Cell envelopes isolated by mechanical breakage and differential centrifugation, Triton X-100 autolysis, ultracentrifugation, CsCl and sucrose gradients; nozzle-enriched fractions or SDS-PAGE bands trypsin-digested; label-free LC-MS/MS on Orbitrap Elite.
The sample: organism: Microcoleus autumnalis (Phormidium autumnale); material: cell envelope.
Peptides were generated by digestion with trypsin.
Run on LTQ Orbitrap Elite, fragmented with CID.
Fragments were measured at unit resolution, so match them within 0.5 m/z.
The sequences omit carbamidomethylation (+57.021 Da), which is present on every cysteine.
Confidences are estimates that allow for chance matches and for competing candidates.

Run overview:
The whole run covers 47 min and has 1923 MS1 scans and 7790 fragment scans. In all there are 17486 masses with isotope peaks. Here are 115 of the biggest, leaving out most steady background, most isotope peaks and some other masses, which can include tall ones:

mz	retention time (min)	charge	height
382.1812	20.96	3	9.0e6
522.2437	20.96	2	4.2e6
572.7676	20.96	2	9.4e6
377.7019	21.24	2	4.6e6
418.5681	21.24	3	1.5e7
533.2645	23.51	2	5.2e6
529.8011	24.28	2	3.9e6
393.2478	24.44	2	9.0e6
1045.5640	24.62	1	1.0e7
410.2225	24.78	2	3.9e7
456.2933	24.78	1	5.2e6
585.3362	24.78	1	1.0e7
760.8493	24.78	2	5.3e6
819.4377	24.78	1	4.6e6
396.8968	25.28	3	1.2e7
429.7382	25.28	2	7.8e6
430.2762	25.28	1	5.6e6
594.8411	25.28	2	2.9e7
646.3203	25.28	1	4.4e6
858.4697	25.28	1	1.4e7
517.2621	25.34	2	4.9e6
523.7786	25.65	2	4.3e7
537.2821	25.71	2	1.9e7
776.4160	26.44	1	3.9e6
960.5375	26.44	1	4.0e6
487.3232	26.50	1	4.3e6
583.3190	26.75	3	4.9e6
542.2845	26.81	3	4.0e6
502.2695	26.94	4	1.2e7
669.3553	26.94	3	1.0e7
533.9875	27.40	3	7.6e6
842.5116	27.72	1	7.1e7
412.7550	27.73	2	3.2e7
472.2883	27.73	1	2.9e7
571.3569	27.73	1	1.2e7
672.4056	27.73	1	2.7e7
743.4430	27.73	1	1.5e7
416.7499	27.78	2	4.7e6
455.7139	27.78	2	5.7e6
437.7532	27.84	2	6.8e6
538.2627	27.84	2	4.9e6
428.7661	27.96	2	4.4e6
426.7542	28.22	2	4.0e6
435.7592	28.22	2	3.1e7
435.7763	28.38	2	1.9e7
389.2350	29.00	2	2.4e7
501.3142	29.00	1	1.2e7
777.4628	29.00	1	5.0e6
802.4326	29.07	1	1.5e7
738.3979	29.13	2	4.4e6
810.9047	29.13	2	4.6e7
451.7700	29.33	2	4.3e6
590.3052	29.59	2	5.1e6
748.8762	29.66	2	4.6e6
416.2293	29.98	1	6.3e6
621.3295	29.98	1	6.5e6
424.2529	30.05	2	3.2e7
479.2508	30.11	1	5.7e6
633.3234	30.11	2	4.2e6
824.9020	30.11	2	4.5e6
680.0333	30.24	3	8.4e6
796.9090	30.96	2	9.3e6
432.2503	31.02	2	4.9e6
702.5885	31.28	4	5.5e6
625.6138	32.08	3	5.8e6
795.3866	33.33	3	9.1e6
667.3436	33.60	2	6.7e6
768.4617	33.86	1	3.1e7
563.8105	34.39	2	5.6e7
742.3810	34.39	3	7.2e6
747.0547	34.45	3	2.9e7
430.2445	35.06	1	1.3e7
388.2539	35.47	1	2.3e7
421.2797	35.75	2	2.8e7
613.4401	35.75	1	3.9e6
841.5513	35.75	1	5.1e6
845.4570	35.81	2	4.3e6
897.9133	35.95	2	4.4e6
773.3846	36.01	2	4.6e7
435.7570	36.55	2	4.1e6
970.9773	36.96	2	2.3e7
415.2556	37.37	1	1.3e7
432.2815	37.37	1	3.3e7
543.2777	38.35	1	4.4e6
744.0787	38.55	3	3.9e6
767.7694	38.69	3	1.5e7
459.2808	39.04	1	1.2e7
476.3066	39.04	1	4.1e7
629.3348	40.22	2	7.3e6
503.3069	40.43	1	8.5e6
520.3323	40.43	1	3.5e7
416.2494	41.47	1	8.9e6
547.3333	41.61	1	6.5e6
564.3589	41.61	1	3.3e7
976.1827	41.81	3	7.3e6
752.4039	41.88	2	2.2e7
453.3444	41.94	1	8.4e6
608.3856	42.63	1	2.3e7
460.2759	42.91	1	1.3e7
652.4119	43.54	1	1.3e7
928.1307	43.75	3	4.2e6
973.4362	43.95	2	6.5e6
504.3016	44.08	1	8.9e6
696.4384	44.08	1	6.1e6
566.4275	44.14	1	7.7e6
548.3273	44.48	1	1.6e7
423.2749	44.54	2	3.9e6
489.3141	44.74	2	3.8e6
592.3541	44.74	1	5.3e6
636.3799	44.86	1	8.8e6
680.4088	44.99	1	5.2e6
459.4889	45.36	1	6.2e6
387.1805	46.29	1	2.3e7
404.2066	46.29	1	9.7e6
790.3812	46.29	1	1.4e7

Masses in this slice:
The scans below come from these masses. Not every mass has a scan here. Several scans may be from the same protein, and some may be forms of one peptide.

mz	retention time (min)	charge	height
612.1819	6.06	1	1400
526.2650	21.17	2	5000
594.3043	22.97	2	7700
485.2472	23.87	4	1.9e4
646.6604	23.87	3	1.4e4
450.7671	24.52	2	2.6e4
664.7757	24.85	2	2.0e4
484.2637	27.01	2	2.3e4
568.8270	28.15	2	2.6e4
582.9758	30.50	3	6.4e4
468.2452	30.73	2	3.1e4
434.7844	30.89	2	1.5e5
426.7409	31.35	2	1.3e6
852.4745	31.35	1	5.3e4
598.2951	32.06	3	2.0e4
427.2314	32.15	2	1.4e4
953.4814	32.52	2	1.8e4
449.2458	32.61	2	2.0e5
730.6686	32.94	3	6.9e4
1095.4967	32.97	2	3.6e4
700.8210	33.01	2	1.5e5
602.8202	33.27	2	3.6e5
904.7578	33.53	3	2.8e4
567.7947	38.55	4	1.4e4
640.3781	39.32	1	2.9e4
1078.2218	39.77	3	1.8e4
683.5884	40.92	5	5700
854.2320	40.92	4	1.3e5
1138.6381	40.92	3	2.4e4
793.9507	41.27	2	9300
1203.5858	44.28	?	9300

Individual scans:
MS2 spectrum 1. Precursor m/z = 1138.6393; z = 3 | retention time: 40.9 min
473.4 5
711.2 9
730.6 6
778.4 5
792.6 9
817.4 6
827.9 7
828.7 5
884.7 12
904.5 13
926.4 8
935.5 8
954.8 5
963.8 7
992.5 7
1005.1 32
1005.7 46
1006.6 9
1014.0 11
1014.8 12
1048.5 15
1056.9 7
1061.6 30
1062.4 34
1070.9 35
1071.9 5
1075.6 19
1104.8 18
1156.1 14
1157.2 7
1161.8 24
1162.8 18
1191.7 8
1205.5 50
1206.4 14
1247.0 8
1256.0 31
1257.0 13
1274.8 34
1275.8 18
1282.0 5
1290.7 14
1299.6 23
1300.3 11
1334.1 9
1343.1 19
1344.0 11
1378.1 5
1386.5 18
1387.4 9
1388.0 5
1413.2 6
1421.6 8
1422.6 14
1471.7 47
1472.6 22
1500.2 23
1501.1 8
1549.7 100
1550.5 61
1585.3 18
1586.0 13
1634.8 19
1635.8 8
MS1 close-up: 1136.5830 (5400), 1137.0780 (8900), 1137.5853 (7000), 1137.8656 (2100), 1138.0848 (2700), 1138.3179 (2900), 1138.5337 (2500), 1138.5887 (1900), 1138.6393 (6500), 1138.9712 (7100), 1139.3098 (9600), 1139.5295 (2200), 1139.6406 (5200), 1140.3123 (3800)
What each peak is: y5 (473.4), b14(2+) (711.2), y8 (730.6), b15(2+) (792.6), y9 (817.4), b16(2+) (827.9), b17(2+) (884.7), y10 (904.5), b18(2+) (935.5), b19-18(2+) (954.8), b19(2+) (963.8), b20-18(2+) (1005.1), y11 (1005.7), y11 isotope (1006.6), b20(2+) (1014.0), b21(2+) (1070.9), y12 (1104.8), b23(2+) (1156.1), y13 (1161.8), y13 isotope (1162.8), b24(2+) (1205.5), b25-18(2+) (1247.0), b25(2+) (1256.0), y14 (1274.8), y14 isotope (1275.8), b26(2+) (1299.6), b27(2+) (1343.1), b28(2+) (1386.5), y15 (1388.0), b30(2+) (1471.7), b31(2+) (1500.2), b32(2+) (1549.7), b33(2+) or y33-17(2+) (1585.3), b34(2+) (1634.8)
Peptide: VELLTAGTTARHGIYALTGTIIGVTSSSAVGVAVK [99%]
Protein: Lipoprotein (MXAN_6720, Q1CXN6, Myxococcus xanthus)

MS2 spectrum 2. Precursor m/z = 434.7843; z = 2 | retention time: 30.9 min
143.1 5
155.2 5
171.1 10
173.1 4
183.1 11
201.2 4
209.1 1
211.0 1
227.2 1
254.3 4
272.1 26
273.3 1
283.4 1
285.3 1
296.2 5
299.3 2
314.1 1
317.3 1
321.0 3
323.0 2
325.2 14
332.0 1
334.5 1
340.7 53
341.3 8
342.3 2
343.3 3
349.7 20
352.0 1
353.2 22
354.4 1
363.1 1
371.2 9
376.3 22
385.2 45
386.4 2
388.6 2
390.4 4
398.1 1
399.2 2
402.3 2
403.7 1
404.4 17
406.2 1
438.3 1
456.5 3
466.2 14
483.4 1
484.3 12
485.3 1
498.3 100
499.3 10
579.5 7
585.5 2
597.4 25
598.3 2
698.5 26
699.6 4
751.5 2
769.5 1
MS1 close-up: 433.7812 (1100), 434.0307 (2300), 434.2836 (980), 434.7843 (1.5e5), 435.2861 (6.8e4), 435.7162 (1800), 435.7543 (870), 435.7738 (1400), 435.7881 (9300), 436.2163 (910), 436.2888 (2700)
What each peak is: a2 (143.1), b2 (171.1), b3 (272.1), y5(2+) (299.3), y6-18(2+) (340.7), y6(2+) (349.7), y3 or b4 (385.2), b5-18 (466.2), y4 or b5 (484.3), y5 (597.4), y5 isotope (598.3), y6 (698.5), y6 isotope (699.6)
Peptide: GLTLVPLR [60%]; AVTLVLPR [10%]

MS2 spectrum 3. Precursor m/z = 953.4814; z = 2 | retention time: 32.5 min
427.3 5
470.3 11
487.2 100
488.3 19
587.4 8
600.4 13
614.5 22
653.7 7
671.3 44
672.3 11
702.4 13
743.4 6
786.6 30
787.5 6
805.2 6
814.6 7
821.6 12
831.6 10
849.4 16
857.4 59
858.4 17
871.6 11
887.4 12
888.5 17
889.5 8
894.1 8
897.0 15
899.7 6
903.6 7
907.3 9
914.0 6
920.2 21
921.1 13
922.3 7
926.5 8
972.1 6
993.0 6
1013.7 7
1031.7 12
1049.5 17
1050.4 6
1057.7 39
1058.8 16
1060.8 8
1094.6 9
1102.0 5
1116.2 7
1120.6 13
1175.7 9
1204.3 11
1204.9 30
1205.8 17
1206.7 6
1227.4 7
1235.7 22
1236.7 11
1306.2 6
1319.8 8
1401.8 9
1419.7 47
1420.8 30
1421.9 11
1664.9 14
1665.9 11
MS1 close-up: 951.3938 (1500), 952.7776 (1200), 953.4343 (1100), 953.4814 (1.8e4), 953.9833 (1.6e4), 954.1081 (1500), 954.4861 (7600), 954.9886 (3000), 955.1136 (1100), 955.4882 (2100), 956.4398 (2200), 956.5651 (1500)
What each peak is: y5 (487.2), y5 isotope (488.3), b5 (587.4), y6 (600.4), y7 (671.3), y7 isotope (672.3), b6 (702.4), y8 (786.6), y8 isotope (787.5), b7 (849.4), y9 (857.4), y9 isotope (858.4), y17(2+) (897.0), b9-18 (1031.7), b9 (1049.5), b9 isotope (1050.4), y11 (1057.7), y11 isotope (1058.8), b10 (1120.6), y12 (1204.9), y12 isotope (1205.8), b11 (1235.7), b11 isotope (1236.7), y13 (1319.8), b13-18 (1401.8), b13 (1419.7), y16 (1664.9), y16 isotope (1665.9)
Peptide: IKDETDFTVADAIPGSAR [99%]
Protein: TonB-dependent transporter Oar (oar, P38370, Myxococcus xanthus)

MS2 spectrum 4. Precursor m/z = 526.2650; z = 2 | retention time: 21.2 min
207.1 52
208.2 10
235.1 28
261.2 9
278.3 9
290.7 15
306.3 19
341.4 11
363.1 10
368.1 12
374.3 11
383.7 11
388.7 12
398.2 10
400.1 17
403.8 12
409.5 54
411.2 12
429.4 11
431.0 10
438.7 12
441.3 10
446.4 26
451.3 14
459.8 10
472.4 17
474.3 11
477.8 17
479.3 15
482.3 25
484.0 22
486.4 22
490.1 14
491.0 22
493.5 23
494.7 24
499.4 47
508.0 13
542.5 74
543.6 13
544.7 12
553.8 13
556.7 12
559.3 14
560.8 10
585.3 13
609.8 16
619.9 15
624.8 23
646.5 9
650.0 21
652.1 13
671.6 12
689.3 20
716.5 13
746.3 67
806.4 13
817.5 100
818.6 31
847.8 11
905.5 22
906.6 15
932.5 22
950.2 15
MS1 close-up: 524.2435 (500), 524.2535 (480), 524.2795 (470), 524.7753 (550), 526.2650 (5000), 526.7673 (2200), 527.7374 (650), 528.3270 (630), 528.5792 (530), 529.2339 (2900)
What each peak is: a2 (207.1), b2 (235.1), a3 (278.3), b3 (306.3), b4 (363.1), y8(2+) (409.5), y5 (542.5), y5 isotope (543.6), y6 (689.3), y7 (746.3), b8 (806.4), y8 (817.5), y8 isotope (818.6), b9 (905.5), b9 isotope (906.6)
Peptide: YAAGM[+15.9949]PQAVK [98%]
Protein: DUF3817 domain-containing protein (MXAN_7409, Q1CVQ8, Myxococcus xanthus)

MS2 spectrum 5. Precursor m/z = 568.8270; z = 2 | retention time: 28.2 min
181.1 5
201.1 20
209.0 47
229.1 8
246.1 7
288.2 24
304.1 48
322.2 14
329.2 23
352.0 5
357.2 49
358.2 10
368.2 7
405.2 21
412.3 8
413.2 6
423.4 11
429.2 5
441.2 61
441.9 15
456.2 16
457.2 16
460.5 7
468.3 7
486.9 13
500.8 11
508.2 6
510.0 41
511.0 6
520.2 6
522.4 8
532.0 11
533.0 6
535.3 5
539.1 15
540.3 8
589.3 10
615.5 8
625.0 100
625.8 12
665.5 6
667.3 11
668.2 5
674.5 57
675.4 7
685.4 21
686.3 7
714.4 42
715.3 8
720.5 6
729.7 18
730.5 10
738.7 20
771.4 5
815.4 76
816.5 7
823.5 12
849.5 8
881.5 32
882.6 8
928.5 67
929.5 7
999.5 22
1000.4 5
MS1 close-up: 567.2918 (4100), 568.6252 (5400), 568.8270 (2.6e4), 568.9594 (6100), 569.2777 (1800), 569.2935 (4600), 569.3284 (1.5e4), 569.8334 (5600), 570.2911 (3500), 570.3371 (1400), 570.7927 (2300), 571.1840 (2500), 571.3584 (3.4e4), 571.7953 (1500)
What each peak is: a2 (181.1), b2 (209.0), y2 (288.2), b3-18 or b6(2+) (304.1), b3 (322.2), b4-18 (405.2), b4 (423.4), b5 (520.2), b6-18 (589.3), y6 (714.4), y6 isotope (715.3), b7 (720.5), y7 (815.4), y7 isotope (816.5), b8 (849.5), y8 (928.5), y8 isotope (929.5), y9 (999.5), y9 isotope (1000.4)
Peptide: HAITPSLELR [99%]
Protein: Organic solvent tolerance protein (MXAN_2708, Q1D8U8, Myxococcus xanthus)

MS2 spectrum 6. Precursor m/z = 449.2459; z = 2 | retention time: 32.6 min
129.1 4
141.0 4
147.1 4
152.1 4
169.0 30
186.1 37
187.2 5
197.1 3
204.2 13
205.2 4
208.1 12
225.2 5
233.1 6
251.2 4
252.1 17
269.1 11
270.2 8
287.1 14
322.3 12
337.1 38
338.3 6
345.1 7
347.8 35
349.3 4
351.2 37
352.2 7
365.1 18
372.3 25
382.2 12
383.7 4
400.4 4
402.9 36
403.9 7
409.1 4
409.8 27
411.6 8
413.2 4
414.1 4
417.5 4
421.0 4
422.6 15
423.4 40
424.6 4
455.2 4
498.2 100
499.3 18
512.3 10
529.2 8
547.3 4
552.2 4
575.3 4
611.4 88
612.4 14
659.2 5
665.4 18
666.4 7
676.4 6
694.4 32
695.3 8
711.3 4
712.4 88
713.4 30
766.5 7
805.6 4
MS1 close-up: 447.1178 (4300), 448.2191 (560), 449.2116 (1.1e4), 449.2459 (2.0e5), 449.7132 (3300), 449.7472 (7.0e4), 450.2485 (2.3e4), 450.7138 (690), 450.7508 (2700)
What each peak is: y1-18 (129.1), y1 (147.1), b2-17 (169.0), b2 (186.1), y2 (204.2), b3-18 (269.1), b3 (287.1), y3 (351.2), y3 isotope (352.2), b4-18 (382.2), b4 (400.4), y4 (498.2), y4 isotope (499.3), b5-18 (529.2), b5 (547.3), y5 (611.4), y5 isotope (612.4), b6-18 (676.4), b6 (694.4), y6 (712.4), y6 isotope (713.4)
Peptide: GQTLFFGK [99%]
Protein: Cytochrome c (MXAN_5402, Q1D1C4, Myxococcus xanthus)

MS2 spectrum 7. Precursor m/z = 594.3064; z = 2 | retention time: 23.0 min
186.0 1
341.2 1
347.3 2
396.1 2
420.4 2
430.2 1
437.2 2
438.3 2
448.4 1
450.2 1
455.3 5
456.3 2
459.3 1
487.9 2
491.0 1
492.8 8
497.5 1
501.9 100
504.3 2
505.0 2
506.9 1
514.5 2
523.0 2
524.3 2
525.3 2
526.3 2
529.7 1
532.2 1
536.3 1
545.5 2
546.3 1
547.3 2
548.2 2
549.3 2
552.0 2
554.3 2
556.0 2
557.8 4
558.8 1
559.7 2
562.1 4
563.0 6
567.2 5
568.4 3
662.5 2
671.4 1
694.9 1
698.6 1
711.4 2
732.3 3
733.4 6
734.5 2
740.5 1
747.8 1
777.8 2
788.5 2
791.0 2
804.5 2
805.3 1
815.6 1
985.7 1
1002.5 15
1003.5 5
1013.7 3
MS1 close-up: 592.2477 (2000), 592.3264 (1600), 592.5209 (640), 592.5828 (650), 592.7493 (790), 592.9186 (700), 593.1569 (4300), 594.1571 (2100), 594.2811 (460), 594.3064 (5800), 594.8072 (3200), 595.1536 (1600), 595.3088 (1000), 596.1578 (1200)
What each peak is: b5 (455.3), y10-18(2+) (492.8), y10(2+) (501.9), y6 (662.5), y7 (733.4), y7 isotope (734.5), y10 (1002.5), y10 isotope (1003.5), b11 (1013.7)
Peptide: GQPTAADVTTAR [99%]
Protein: Tetratricopeptide repeat protein (MXAN_3329, Q1D745, Myxococcus xanthus)

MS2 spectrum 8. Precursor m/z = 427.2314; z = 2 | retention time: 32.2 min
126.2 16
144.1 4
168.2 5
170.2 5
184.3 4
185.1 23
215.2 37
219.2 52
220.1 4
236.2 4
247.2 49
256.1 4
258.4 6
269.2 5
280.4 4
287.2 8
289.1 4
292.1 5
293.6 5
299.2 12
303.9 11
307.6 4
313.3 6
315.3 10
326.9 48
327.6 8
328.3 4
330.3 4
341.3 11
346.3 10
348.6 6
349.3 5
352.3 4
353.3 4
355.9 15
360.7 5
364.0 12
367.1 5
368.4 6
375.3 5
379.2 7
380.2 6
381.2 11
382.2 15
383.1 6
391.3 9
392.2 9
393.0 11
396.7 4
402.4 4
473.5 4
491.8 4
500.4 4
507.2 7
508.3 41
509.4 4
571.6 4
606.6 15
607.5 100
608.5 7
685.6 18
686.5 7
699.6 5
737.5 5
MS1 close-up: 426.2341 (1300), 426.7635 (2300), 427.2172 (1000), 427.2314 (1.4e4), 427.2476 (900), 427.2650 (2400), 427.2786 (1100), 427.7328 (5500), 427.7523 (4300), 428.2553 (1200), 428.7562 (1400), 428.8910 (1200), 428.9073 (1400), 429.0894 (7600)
What each peak is: a2 (219.2), b2 (247.2), b3-18 (328.3), b3 (346.3), y3-18 (375.3), y4 (508.3), y4 isotope (509.4), y5 (607.5), y6-17 (737.5)
Peptide: VFVN[+0.9840]FAR [90%]
Protein: TonB-dependent transporter Oar (oar, P38370, Myxococcus xanthus)

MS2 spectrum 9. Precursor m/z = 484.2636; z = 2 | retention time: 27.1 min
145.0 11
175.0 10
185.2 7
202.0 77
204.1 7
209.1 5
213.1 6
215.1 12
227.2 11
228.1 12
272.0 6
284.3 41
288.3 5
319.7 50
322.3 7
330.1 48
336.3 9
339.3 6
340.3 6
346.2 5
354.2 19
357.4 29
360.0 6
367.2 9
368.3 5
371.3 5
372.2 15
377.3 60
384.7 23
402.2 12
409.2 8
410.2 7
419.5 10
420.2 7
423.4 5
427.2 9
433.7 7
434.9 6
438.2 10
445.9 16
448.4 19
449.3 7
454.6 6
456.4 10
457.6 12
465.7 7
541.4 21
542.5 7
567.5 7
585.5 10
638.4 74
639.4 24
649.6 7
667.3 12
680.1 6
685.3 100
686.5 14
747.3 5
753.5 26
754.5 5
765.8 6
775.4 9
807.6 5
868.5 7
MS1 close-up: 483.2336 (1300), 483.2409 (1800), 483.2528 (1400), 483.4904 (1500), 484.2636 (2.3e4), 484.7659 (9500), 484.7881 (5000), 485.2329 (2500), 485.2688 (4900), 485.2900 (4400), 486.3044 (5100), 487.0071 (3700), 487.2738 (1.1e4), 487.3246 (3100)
What each peak is: y1 (175.0), b2 (215.1), y2 (288.3), y6(2+) (319.7), b3 (330.1), y7(2+) (377.3), b4-18 (409.2), b4 (427.2), y5 (541.4), y5 isotope (542.5), y6 (638.4), y6 isotope (639.4), y7 (753.5), y7 isotope (754.5), b8-18 (775.4), y8 (868.5)
Peptide: VDDPGPVLR [98%]
Protein: Organic solvent tolerance protein (MXAN_2708, Q1D8U8, Myxococcus xanthus)

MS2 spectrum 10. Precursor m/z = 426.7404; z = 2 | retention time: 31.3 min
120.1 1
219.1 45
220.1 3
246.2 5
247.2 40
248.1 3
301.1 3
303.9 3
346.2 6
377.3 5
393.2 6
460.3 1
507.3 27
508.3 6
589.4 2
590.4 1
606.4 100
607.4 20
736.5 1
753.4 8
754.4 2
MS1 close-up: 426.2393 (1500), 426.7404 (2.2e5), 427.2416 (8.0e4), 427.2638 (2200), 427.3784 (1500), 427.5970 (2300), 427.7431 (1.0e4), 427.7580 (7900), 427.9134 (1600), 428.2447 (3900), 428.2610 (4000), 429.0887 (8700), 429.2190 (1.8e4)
What each peak is: F immonium (120.1), a2 (219.1), y2 (246.2), b2 (247.2), y5(2+) (303.9), b3 (346.2), y6(2+) (377.3), y3 (393.2), b4 (460.3), y4 (507.3), y4 isotope (508.3), y5 (606.4), b5 (607.4), y6 (753.4), y6 isotope (754.4)
Peptide: VFVNFAR [99%]
Protein: TonB-dependent transporter Oar (oar, P38370, Myxococcus xanthus)

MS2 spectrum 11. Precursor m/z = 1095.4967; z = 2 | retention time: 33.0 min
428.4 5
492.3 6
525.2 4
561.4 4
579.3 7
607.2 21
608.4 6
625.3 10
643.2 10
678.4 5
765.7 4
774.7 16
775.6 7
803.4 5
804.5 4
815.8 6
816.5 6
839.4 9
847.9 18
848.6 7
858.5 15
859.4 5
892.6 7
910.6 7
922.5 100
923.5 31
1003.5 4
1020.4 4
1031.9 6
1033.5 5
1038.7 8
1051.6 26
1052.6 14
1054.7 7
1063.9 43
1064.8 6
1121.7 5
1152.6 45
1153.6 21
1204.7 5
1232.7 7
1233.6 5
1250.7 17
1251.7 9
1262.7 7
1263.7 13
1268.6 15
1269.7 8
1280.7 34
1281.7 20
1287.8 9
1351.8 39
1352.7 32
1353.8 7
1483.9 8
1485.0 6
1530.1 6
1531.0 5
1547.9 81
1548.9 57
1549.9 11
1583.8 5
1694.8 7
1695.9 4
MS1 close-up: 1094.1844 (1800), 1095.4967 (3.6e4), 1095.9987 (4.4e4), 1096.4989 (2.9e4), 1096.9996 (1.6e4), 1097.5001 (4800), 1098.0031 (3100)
What each peak is: y4 (492.3), y5 (607.2), y5 isotope (608.4), b6-18 (625.3), b6 (643.2), y6 (678.4), y14(2+) (774.7), b8 (839.4), y15(2+) (847.9), b9-18 (892.6), b9 (910.6), y8 (922.5), y8 isotope (923.5), b10-18 (1020.4), y9-18 (1033.5), b10 (1038.7), y9 (1051.6), y9 isotope (1052.6), b11-18 (1121.7), y10 (1152.6), y10 isotope (1153.6), b12-18 (1250.7), b12-18 isotope (1251.7), y11-18 (1262.7), y11-17 (1263.7), b12 (1268.6), b12 isotope (1269.7), y11 (1280.7), y11 isotope (1281.7), y12 (1351.8), y12 isotope (1352.7), y14 (1547.9), y14 isotope (1548.9), b15 (1583.8), y15 (1694.8), y15 isotope (1695.9)
Peptide: GSTSYM[+15.9949]PVAQTEPFADVM[+15.9949]AR [99%]
Protein: Cytochrome c (MXAN_5402, Q1D1C4, Myxococcus xanthus)

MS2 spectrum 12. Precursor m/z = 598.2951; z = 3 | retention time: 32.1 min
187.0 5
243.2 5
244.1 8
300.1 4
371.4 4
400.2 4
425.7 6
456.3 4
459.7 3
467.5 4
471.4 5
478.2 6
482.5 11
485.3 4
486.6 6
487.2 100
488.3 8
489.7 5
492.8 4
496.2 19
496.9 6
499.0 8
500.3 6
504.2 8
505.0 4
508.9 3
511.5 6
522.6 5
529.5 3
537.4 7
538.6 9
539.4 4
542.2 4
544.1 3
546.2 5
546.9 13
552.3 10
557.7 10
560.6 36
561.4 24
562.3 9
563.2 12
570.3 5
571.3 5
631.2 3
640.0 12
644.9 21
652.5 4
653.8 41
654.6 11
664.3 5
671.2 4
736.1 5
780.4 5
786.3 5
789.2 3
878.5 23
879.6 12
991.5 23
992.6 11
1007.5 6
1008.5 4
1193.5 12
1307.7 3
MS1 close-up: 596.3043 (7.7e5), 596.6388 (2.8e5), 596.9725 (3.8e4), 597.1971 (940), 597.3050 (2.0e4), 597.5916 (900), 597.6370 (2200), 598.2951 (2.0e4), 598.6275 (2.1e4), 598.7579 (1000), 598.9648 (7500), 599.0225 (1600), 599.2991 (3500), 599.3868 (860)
Against scan 3, this peptide measures about 113.08 Da lighter. The peaks in common include that scan's y5 and y8. Moved by the same mass: scan 3's b10 to 1007.5 (b9 here).
What each peak is: b2 (244.1), y5 (487.2), y5 isotope (488.3), b9(2+) (504.2), y11(2+) (529.5), b12-18(2+) (644.9), b12(2+) (653.8), y8 (786.3), b9 (1007.5), b9 isotope (1008.5), b11 (1193.5)
Peptide: KDETDFTVADAIPGSAR [70%]
Protein: TonB-dependent transporter Oar (oar, P38370, Myxococcus xanthus), if the peptide is right

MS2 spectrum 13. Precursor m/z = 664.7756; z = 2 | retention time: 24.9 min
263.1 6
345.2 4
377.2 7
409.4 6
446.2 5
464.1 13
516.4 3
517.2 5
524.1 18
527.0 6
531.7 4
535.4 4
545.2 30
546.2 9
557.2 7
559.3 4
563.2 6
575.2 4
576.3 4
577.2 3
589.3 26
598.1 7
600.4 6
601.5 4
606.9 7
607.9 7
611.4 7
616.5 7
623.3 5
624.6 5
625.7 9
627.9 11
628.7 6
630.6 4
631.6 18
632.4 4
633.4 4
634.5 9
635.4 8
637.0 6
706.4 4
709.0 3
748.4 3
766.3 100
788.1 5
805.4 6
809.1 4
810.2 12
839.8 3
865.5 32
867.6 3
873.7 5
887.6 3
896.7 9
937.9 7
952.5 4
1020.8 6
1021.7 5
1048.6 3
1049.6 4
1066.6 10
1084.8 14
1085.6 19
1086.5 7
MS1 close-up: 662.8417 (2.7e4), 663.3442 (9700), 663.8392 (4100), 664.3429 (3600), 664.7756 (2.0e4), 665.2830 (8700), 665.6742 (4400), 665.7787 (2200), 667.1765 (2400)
What each peak is: b2 (263.1), b3 (377.2), b4-18 (446.2), b4 (464.1), y4 (524.1), b5-18 (545.2), b5 (563.2), y6-18 (748.4), y6 (766.3), b7 (805.4), y7 (865.5), y8 (952.5), y9 (1066.6)
Peptide: DM[+15.9949]NSVIEDM[+15.9949]SR [99%]
Protein: TonB-dependent transporter Oar (oar, P38370, Myxococcus xanthus)

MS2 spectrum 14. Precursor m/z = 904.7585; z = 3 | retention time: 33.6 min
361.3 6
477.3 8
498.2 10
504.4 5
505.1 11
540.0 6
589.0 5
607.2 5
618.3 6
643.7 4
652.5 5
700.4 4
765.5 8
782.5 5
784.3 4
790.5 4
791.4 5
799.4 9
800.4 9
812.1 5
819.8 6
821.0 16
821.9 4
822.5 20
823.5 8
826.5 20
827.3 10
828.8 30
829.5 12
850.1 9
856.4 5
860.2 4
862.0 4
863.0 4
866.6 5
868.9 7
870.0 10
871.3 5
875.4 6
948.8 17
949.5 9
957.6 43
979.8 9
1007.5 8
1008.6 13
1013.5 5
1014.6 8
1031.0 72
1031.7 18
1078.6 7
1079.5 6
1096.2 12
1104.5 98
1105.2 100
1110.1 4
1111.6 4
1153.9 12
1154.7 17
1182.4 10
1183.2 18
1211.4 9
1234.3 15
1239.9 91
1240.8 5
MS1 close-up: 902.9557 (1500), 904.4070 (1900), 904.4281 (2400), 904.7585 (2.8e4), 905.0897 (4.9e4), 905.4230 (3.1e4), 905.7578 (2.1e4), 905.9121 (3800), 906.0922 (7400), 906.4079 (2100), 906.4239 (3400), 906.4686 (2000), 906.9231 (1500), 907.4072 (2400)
What each peak is: y3 (361.3), y4 (498.2), b6 or y15(3+) (505.1), y13(2+) (618.3), b7 (652.5), y7 (765.5), b8 (799.4), y16(2+) (800.4), y8 (822.5), y8 isotope (823.5), y17(2+) (828.8), y19(2+) (957.6), y10 (1008.6), y20(2+) (1031.0), y21(2+) (1104.5), y22(2+) (1153.9), b12-18 or y23(2+) (1182.4), y24(2+) (1211.4), b25(2+) (1234.3), y25(2+) (1239.9)
Peptide: AYGGGVFFQEGSNYGVAGQ[+0.9840]GPAVHDAR [70%]; AYGGGVFFQEGSN[+0.9840]YGVAGQGPAVHDAR [20%]
Protein: TonB-dependent transporter Oar (oar, P38370, Myxococcus xanthus)

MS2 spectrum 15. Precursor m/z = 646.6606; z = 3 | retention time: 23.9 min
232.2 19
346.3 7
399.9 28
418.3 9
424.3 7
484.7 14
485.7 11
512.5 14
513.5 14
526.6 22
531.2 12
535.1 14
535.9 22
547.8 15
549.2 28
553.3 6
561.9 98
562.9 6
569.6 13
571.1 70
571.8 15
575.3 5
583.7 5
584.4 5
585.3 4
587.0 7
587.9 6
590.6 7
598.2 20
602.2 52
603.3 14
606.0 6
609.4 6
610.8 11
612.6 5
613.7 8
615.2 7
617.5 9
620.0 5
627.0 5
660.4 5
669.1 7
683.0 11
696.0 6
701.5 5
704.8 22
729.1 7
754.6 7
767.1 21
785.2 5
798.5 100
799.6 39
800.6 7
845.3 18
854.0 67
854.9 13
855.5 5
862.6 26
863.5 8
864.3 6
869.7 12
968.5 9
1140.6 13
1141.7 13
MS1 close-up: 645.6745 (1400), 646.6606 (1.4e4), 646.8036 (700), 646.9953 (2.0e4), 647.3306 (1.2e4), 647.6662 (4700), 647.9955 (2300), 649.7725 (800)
What each peak is: y2 (232.2), y8(2+) (399.9), y4 (418.3), b8(2+) (484.7), b9-18(2+) or b9-17(2+) (526.6), y5 (531.2), b9(2+) (535.1), b10-18(2+) (561.9), b10(2+) (571.1), y6-18 (584.4), y6 (602.2), y6 isotope (603.3), b12(2+) (669.1), y7 (701.5), b13(2+) (704.8), y14(2+) (754.6), y8 (798.5), y8 isotope (799.6), b16(2+) (854.0), y16(2+) (862.6), y9 (869.7), b8 (968.5), b10 (1140.6)
Peptide: LTSEERDHTAPVALADGR [99%]
Protein: TolB protein protein (MXAN_2422, Q1D9N1, Myxococcus xanthus)

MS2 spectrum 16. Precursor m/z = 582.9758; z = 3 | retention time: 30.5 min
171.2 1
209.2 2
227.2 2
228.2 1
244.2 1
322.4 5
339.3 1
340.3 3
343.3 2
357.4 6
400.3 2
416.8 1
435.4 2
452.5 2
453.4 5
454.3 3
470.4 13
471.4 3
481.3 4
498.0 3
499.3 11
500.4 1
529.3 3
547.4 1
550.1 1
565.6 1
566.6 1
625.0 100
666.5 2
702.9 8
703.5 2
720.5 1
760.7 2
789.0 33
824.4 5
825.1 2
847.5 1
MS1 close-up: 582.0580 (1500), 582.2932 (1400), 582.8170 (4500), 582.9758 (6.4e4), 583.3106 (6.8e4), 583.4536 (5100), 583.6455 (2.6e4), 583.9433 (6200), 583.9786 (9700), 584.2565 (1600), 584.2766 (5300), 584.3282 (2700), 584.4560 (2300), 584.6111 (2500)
What each peak is: b4 (343.3), b5 (400.3), b6-18 (481.3), b6 (499.3), b6 isotope (500.4), y5 (529.3), y12(2+) (625.0), y14(2+) (702.9), y16(2+) (789.0), y17(2+) (824.4)
Peptide: VAGDGVPGVESLHPISGR [99%]
Protein: TolB protein protein (MXAN_2422, Q1D9N1, Myxococcus xanthus)

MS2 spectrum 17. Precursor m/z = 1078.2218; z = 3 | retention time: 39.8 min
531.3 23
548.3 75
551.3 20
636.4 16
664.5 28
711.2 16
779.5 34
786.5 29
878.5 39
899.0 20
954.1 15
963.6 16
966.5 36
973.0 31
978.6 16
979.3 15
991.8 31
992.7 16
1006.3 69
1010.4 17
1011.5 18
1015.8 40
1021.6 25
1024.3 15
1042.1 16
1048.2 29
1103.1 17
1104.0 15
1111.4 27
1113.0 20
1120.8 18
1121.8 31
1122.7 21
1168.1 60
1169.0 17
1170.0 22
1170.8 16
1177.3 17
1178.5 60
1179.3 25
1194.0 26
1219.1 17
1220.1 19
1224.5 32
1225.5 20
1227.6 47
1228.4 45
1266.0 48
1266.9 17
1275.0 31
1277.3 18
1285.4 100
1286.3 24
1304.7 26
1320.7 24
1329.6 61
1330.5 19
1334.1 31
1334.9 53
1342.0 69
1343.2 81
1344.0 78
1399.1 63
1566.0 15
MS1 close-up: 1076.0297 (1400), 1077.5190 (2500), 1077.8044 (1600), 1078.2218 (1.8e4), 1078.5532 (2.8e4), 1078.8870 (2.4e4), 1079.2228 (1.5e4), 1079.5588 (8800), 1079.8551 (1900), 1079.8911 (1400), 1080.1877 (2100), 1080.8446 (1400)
What each peak is: no assignments
Peptide: no reliable match

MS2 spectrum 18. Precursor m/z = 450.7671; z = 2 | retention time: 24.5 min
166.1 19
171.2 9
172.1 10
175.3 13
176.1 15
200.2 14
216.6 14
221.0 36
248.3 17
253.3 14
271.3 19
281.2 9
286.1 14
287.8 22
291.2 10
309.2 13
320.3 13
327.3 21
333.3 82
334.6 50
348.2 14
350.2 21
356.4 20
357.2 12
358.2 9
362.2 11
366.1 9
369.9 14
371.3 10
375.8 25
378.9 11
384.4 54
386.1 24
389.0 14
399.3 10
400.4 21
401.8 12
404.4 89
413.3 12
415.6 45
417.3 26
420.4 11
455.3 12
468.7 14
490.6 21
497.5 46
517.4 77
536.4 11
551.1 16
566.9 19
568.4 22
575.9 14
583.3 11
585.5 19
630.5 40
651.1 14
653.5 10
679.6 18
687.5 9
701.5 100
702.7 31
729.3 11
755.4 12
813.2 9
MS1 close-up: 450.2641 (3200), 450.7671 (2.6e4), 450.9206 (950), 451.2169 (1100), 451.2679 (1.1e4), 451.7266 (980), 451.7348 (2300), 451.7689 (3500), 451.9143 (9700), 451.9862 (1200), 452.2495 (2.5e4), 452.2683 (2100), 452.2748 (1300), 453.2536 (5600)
What each peak is: y1 (175.3), b2 (200.2), b3-18 (253.3), b3 (271.3), y3 (333.3), b4 (384.4), y4 (404.4), y8(2+) (415.6), b5 (497.5), y5 (517.4), b6 (568.4), y6 (630.5), y7 (701.5), y7 isotope (702.7)
Peptide: AQALIAGTR [99%]
Protein: Organic solvent tolerance protein (MXAN_2708, Q1D8U8, Myxococcus xanthus)

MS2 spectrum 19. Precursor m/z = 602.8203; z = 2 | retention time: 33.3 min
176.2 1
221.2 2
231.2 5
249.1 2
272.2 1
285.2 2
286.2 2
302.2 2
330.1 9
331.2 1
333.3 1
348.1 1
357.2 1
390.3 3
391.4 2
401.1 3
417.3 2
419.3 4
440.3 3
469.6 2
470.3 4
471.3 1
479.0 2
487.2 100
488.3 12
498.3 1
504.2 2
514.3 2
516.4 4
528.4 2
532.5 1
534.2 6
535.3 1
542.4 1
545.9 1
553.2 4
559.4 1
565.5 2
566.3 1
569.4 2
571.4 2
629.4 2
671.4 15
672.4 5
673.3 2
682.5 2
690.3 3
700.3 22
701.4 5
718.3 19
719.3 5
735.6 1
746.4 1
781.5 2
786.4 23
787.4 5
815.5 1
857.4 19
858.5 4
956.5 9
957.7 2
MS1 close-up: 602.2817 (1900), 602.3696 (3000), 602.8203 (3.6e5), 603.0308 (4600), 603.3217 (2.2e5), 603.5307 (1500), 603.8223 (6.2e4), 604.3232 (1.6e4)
Compared with scan 3, the neutral mass is about 701.32 Da lighter. The peaks in common include that scan's y5, y7, y8 and y9. Moved by the same mass: scan 3's b10 to 419.3 (b4 here), b11 to 534.2 (b5 here), b13 to 718.3 (b7 here).
What each peak is: b2-18 (231.2), b2 (249.1), b3-18 (330.1), y4 (390.3), b4-18 (401.1), b4 (419.3), y10(2+) (479.0), y5 (487.2), y5 isotope (488.3), b5-18 (516.4), b5 (534.2), b5 isotope (535.3), y7 (671.4), y7 isotope (672.4), a7 (690.3), b7-18 (700.3), b7-18 isotope (701.4), b7 (718.3), b7 isotope (719.3), y8 (786.4), y9 (857.4), y9 isotope (858.5), y10 (956.5)
Peptide: FTVADAIPGSAR [99%]
Protein: TonB-dependent transporter Oar (oar, P38370, Myxococcus xanthus)

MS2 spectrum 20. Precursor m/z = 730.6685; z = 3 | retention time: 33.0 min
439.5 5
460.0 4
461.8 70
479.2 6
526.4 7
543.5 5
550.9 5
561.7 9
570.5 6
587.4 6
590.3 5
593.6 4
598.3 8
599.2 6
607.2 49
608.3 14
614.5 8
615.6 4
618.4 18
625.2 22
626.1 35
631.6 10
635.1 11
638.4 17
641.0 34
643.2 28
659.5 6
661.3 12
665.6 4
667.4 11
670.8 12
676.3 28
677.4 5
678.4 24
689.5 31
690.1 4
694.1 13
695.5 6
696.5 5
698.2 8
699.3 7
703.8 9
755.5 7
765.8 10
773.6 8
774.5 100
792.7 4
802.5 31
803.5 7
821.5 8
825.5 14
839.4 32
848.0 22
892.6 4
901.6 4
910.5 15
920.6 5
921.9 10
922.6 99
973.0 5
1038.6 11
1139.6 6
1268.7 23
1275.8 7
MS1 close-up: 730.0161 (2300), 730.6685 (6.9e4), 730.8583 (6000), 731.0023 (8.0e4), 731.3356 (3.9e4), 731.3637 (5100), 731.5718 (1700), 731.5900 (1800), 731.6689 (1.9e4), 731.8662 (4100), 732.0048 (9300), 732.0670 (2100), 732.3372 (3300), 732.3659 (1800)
The same neutral mass as scan 11, at another charge and at about the same time. Recurring here: that scan's b9, b10, b12, y5, y6, y8, y14(2+) and y15(2+).
What each peak is: y8(2+) (461.8), y9(2+) (526.4), b11(2+) (570.5), y5-17 (590.3), y5 (607.2), y5 isotope (608.3), b6-18 (625.2), b12-18(2+) (626.1), b12(2+) (635.1), y11(2+) (641.0), b6 (643.2), y6-17 (661.3), y12-18(2+) (667.4), y12(2+) (676.3), y6 (678.4), y14(2+) (774.5), b15(2+) (792.7), b8-18 (821.5), y7 (825.5), b8 (839.4), y15(2+) (848.0), b9 (910.5), y8 (922.6), b10 (1038.6), b11 (1139.6), b12 (1268.7)
Peptide: GSTSYM[+15.9949]PVAQTEPFADVM[+15.9949]AR [99%]
Protein: Cytochrome c (MXAN_5402, Q1D1C4, Myxococcus xanthus)

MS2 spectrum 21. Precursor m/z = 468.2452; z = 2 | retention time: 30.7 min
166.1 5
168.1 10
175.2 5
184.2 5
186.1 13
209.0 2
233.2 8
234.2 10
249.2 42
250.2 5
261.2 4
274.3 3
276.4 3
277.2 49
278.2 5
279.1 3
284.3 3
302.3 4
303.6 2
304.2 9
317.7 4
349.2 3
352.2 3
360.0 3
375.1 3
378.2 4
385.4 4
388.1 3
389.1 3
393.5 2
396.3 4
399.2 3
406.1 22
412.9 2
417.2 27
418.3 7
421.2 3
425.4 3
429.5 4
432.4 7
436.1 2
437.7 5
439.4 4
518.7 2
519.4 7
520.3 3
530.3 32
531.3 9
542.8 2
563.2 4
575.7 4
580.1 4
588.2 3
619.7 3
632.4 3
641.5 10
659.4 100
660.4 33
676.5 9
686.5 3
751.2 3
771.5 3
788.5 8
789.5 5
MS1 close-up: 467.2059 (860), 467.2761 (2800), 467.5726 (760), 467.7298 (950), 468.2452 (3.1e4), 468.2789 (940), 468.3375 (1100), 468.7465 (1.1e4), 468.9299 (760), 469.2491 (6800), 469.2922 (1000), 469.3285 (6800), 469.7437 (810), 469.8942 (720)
What each peak is: y1 (175.2), a2 (249.2), b2 (277.2), y2 (304.2), a3 (378.2), b3-18 (388.1), b3 (406.1), y3 (417.2), y3 isotope (418.3), b4 (519.4), b4 isotope (520.3), y4 (530.3), y4 isotope (531.3), b5 (632.4), y5-18 (641.5), y5 (659.4), y5 isotope (660.4), y6 (788.5), y6 isotope (789.5)
Peptide: FEELLER [99%]
Protein: TolB protein protein (MXAN_2422, Q1D9N1, Myxococcus xanthus)

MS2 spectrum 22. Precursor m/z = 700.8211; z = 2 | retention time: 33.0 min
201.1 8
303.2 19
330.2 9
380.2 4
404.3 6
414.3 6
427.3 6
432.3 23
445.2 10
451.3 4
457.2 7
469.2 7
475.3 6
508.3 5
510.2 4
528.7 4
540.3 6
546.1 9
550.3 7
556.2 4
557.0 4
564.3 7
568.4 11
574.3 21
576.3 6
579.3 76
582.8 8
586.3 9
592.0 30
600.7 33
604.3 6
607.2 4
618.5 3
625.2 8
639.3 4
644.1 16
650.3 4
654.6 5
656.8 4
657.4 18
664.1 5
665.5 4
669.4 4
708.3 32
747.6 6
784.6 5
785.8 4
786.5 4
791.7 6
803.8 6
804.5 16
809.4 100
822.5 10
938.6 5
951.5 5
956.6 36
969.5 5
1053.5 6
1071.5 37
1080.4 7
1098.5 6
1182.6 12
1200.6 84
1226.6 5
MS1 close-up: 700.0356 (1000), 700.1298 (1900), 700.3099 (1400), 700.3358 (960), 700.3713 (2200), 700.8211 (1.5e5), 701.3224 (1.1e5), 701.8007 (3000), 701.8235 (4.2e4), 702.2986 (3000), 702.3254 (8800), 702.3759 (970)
What each peak is: b2 (201.1), y2 (303.2), b3 (330.2), y3-18 (414.3), b4-18 (427.3), y3 (432.3), b4 (445.2), a5 (564.3), b5-18 (574.3), y4 (579.3), y9-18(2+) (592.0), y9(2+) (600.7), y10(2+) (650.3), y5 (708.3), b7-18 (804.5), y6 (809.4), b7 (822.5), b8-18 (951.5), y7 (956.6), b8 (969.5), y8-18 (1053.5), y8 (1071.5), b9-18 (1080.4), b9 (1098.5), y9 (1200.6), b10 (1226.6)
Peptide: TVEDFTEFEQR [99%]
Protein: Cytochrome c (MXAN_5402, Q1D1C4, Myxococcus xanthus)

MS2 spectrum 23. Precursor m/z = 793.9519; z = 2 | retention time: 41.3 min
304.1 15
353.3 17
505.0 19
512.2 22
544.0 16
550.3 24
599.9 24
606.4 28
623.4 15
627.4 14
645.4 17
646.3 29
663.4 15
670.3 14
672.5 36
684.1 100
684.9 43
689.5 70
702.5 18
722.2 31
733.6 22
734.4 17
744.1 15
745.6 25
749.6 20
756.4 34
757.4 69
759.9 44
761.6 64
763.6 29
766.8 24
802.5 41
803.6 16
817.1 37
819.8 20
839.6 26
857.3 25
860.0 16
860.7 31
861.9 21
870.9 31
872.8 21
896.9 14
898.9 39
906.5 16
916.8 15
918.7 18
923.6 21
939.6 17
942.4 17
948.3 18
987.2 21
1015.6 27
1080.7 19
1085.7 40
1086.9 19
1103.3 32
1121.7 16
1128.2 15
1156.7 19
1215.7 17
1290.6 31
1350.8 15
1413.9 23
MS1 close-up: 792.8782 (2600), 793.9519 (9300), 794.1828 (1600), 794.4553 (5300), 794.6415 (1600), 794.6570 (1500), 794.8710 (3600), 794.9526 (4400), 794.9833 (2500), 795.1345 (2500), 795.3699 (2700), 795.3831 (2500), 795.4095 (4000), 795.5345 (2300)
What each peak is: b7 (672.5), y13(2+) (684.1), y6 (689.5), y7 (802.5), y7 isotope (803.6), y10 (1085.7), y10 isotope (1086.9), y11 (1156.7)
Peptide: GYPIAGLLLESQVAR [90%]
Protein: Organic solvent tolerance protein (MXAN_2708, Q1D8U8, Myxococcus xanthus)

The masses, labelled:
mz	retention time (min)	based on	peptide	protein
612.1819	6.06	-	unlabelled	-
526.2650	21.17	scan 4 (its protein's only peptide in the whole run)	YAAGM[+15.9949]PQAVK	DUF3817 domain-containing protein (Q1CVQ8) (rests on one peptide)
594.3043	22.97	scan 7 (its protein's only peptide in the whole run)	GQPTAADVTTAR	Tetratricopeptide repeat protein (Q1D745) (rests on one peptide)
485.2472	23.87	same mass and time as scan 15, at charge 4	LTSEERDHTAPVALADGR	TolB protein protein (Q1D9N1)
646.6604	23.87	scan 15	LTSEERDHTAPVALADGR	TolB protein protein (Q1D9N1)
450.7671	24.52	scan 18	AQALIAGTR	Organic solvent tolerance protein (Q1D8U8)
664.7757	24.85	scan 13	DM[+15.9949]NSVIEDM[+15.9949]SR	oar
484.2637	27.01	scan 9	VDDPGPVLR	Organic solvent tolerance protein (Q1D8U8)
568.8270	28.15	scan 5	HAITPSLELR	Organic solvent tolerance protein (Q1D8U8)
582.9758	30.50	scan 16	VAGDGVPGVESLHPISGR	TolB protein protein (Q1D9N1)
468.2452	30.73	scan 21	FEELLER	TolB protein protein (Q1D9N1)
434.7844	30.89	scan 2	GLTLVPLR (uncertain)	-
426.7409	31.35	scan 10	VFVNFAR	oar
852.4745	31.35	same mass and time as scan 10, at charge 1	VFVNFAR	oar
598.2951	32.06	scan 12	KDETDFTVADAIPGSAR (uncertain)	oar, if the peptide is right
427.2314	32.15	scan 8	VFVN[+0.9840]FAR	oar
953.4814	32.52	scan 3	IKDETDFTVADAIPGSAR	oar
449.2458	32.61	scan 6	GQTLFFGK	Cytochrome c (Q1D1C4)
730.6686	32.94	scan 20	GSTSYM[+15.9949]PVAQTEPFADVM[+15.9949]AR	Cytochrome c (Q1D1C4)
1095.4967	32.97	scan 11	GSTSYM[+15.9949]PVAQTEPFADVM[+15.9949]AR	Cytochrome c (Q1D1C4)
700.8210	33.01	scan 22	TVEDFTEFEQR	Cytochrome c (Q1D1C4)
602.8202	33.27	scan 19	FTVADAIPGSAR	oar
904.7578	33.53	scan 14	AYGGGVFFQEGSNYGVAGQ[+0.9840]GPAVHDAR (site uncertain)	oar
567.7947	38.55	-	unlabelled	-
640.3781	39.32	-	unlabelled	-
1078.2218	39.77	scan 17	unlabelled	-
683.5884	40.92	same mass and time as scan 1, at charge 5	VELLTAGTTARHGIYALTGTIIGVTSSSAVGVAVK	Lipoprotein (Q1CXN6)
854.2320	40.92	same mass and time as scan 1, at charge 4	VELLTAGTTARHGIYALTGTIIGVTSSSAVGVAVK	Lipoprotein (Q1CXN6)
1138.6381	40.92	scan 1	VELLTAGTTARHGIYALTGTIIGVTSSSAVGVAVK	Lipoprotein (Q1CXN6)
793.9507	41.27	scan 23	GYPIAGLLLESQVAR	Organic solvent tolerance protein (Q1D8U8)
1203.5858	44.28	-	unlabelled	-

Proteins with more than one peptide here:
- Scans 3, 8, 10, 13, 14 and 19: 5 peptides of TonB-dependent transporter Oar (oar, P38370, Myxococcus xanthus). These scans cover residues 332-349, 559-585, 671-677 and 790-800 of its 1061 residues. Scan 12 may belong here too.
- Scans 5, 9, 18 and 23: 4 peptides of Organic solvent tolerance protein (MXAN_2708, Q1D8U8, Myxococcus xanthus). These scans cover residues 567-581, 592-601, 685-693 and 791-799 of its 878 residues.
- Scans 6, 11, 20 and 22: 3 peptides of Cytochrome c (MXAN_5402, Q1D1C4, Myxococcus xanthus). These scans cover residues 34-53, 295-305 and 366-373 of its 468 residues.
- Scans 15, 16 and 21: 3 peptides of TolB protein protein (MXAN_2422, Q1D9N1, Myxococcus xanthus). These scans cover residues 447-453, 538-555 and 717-734 of its 1225 residues.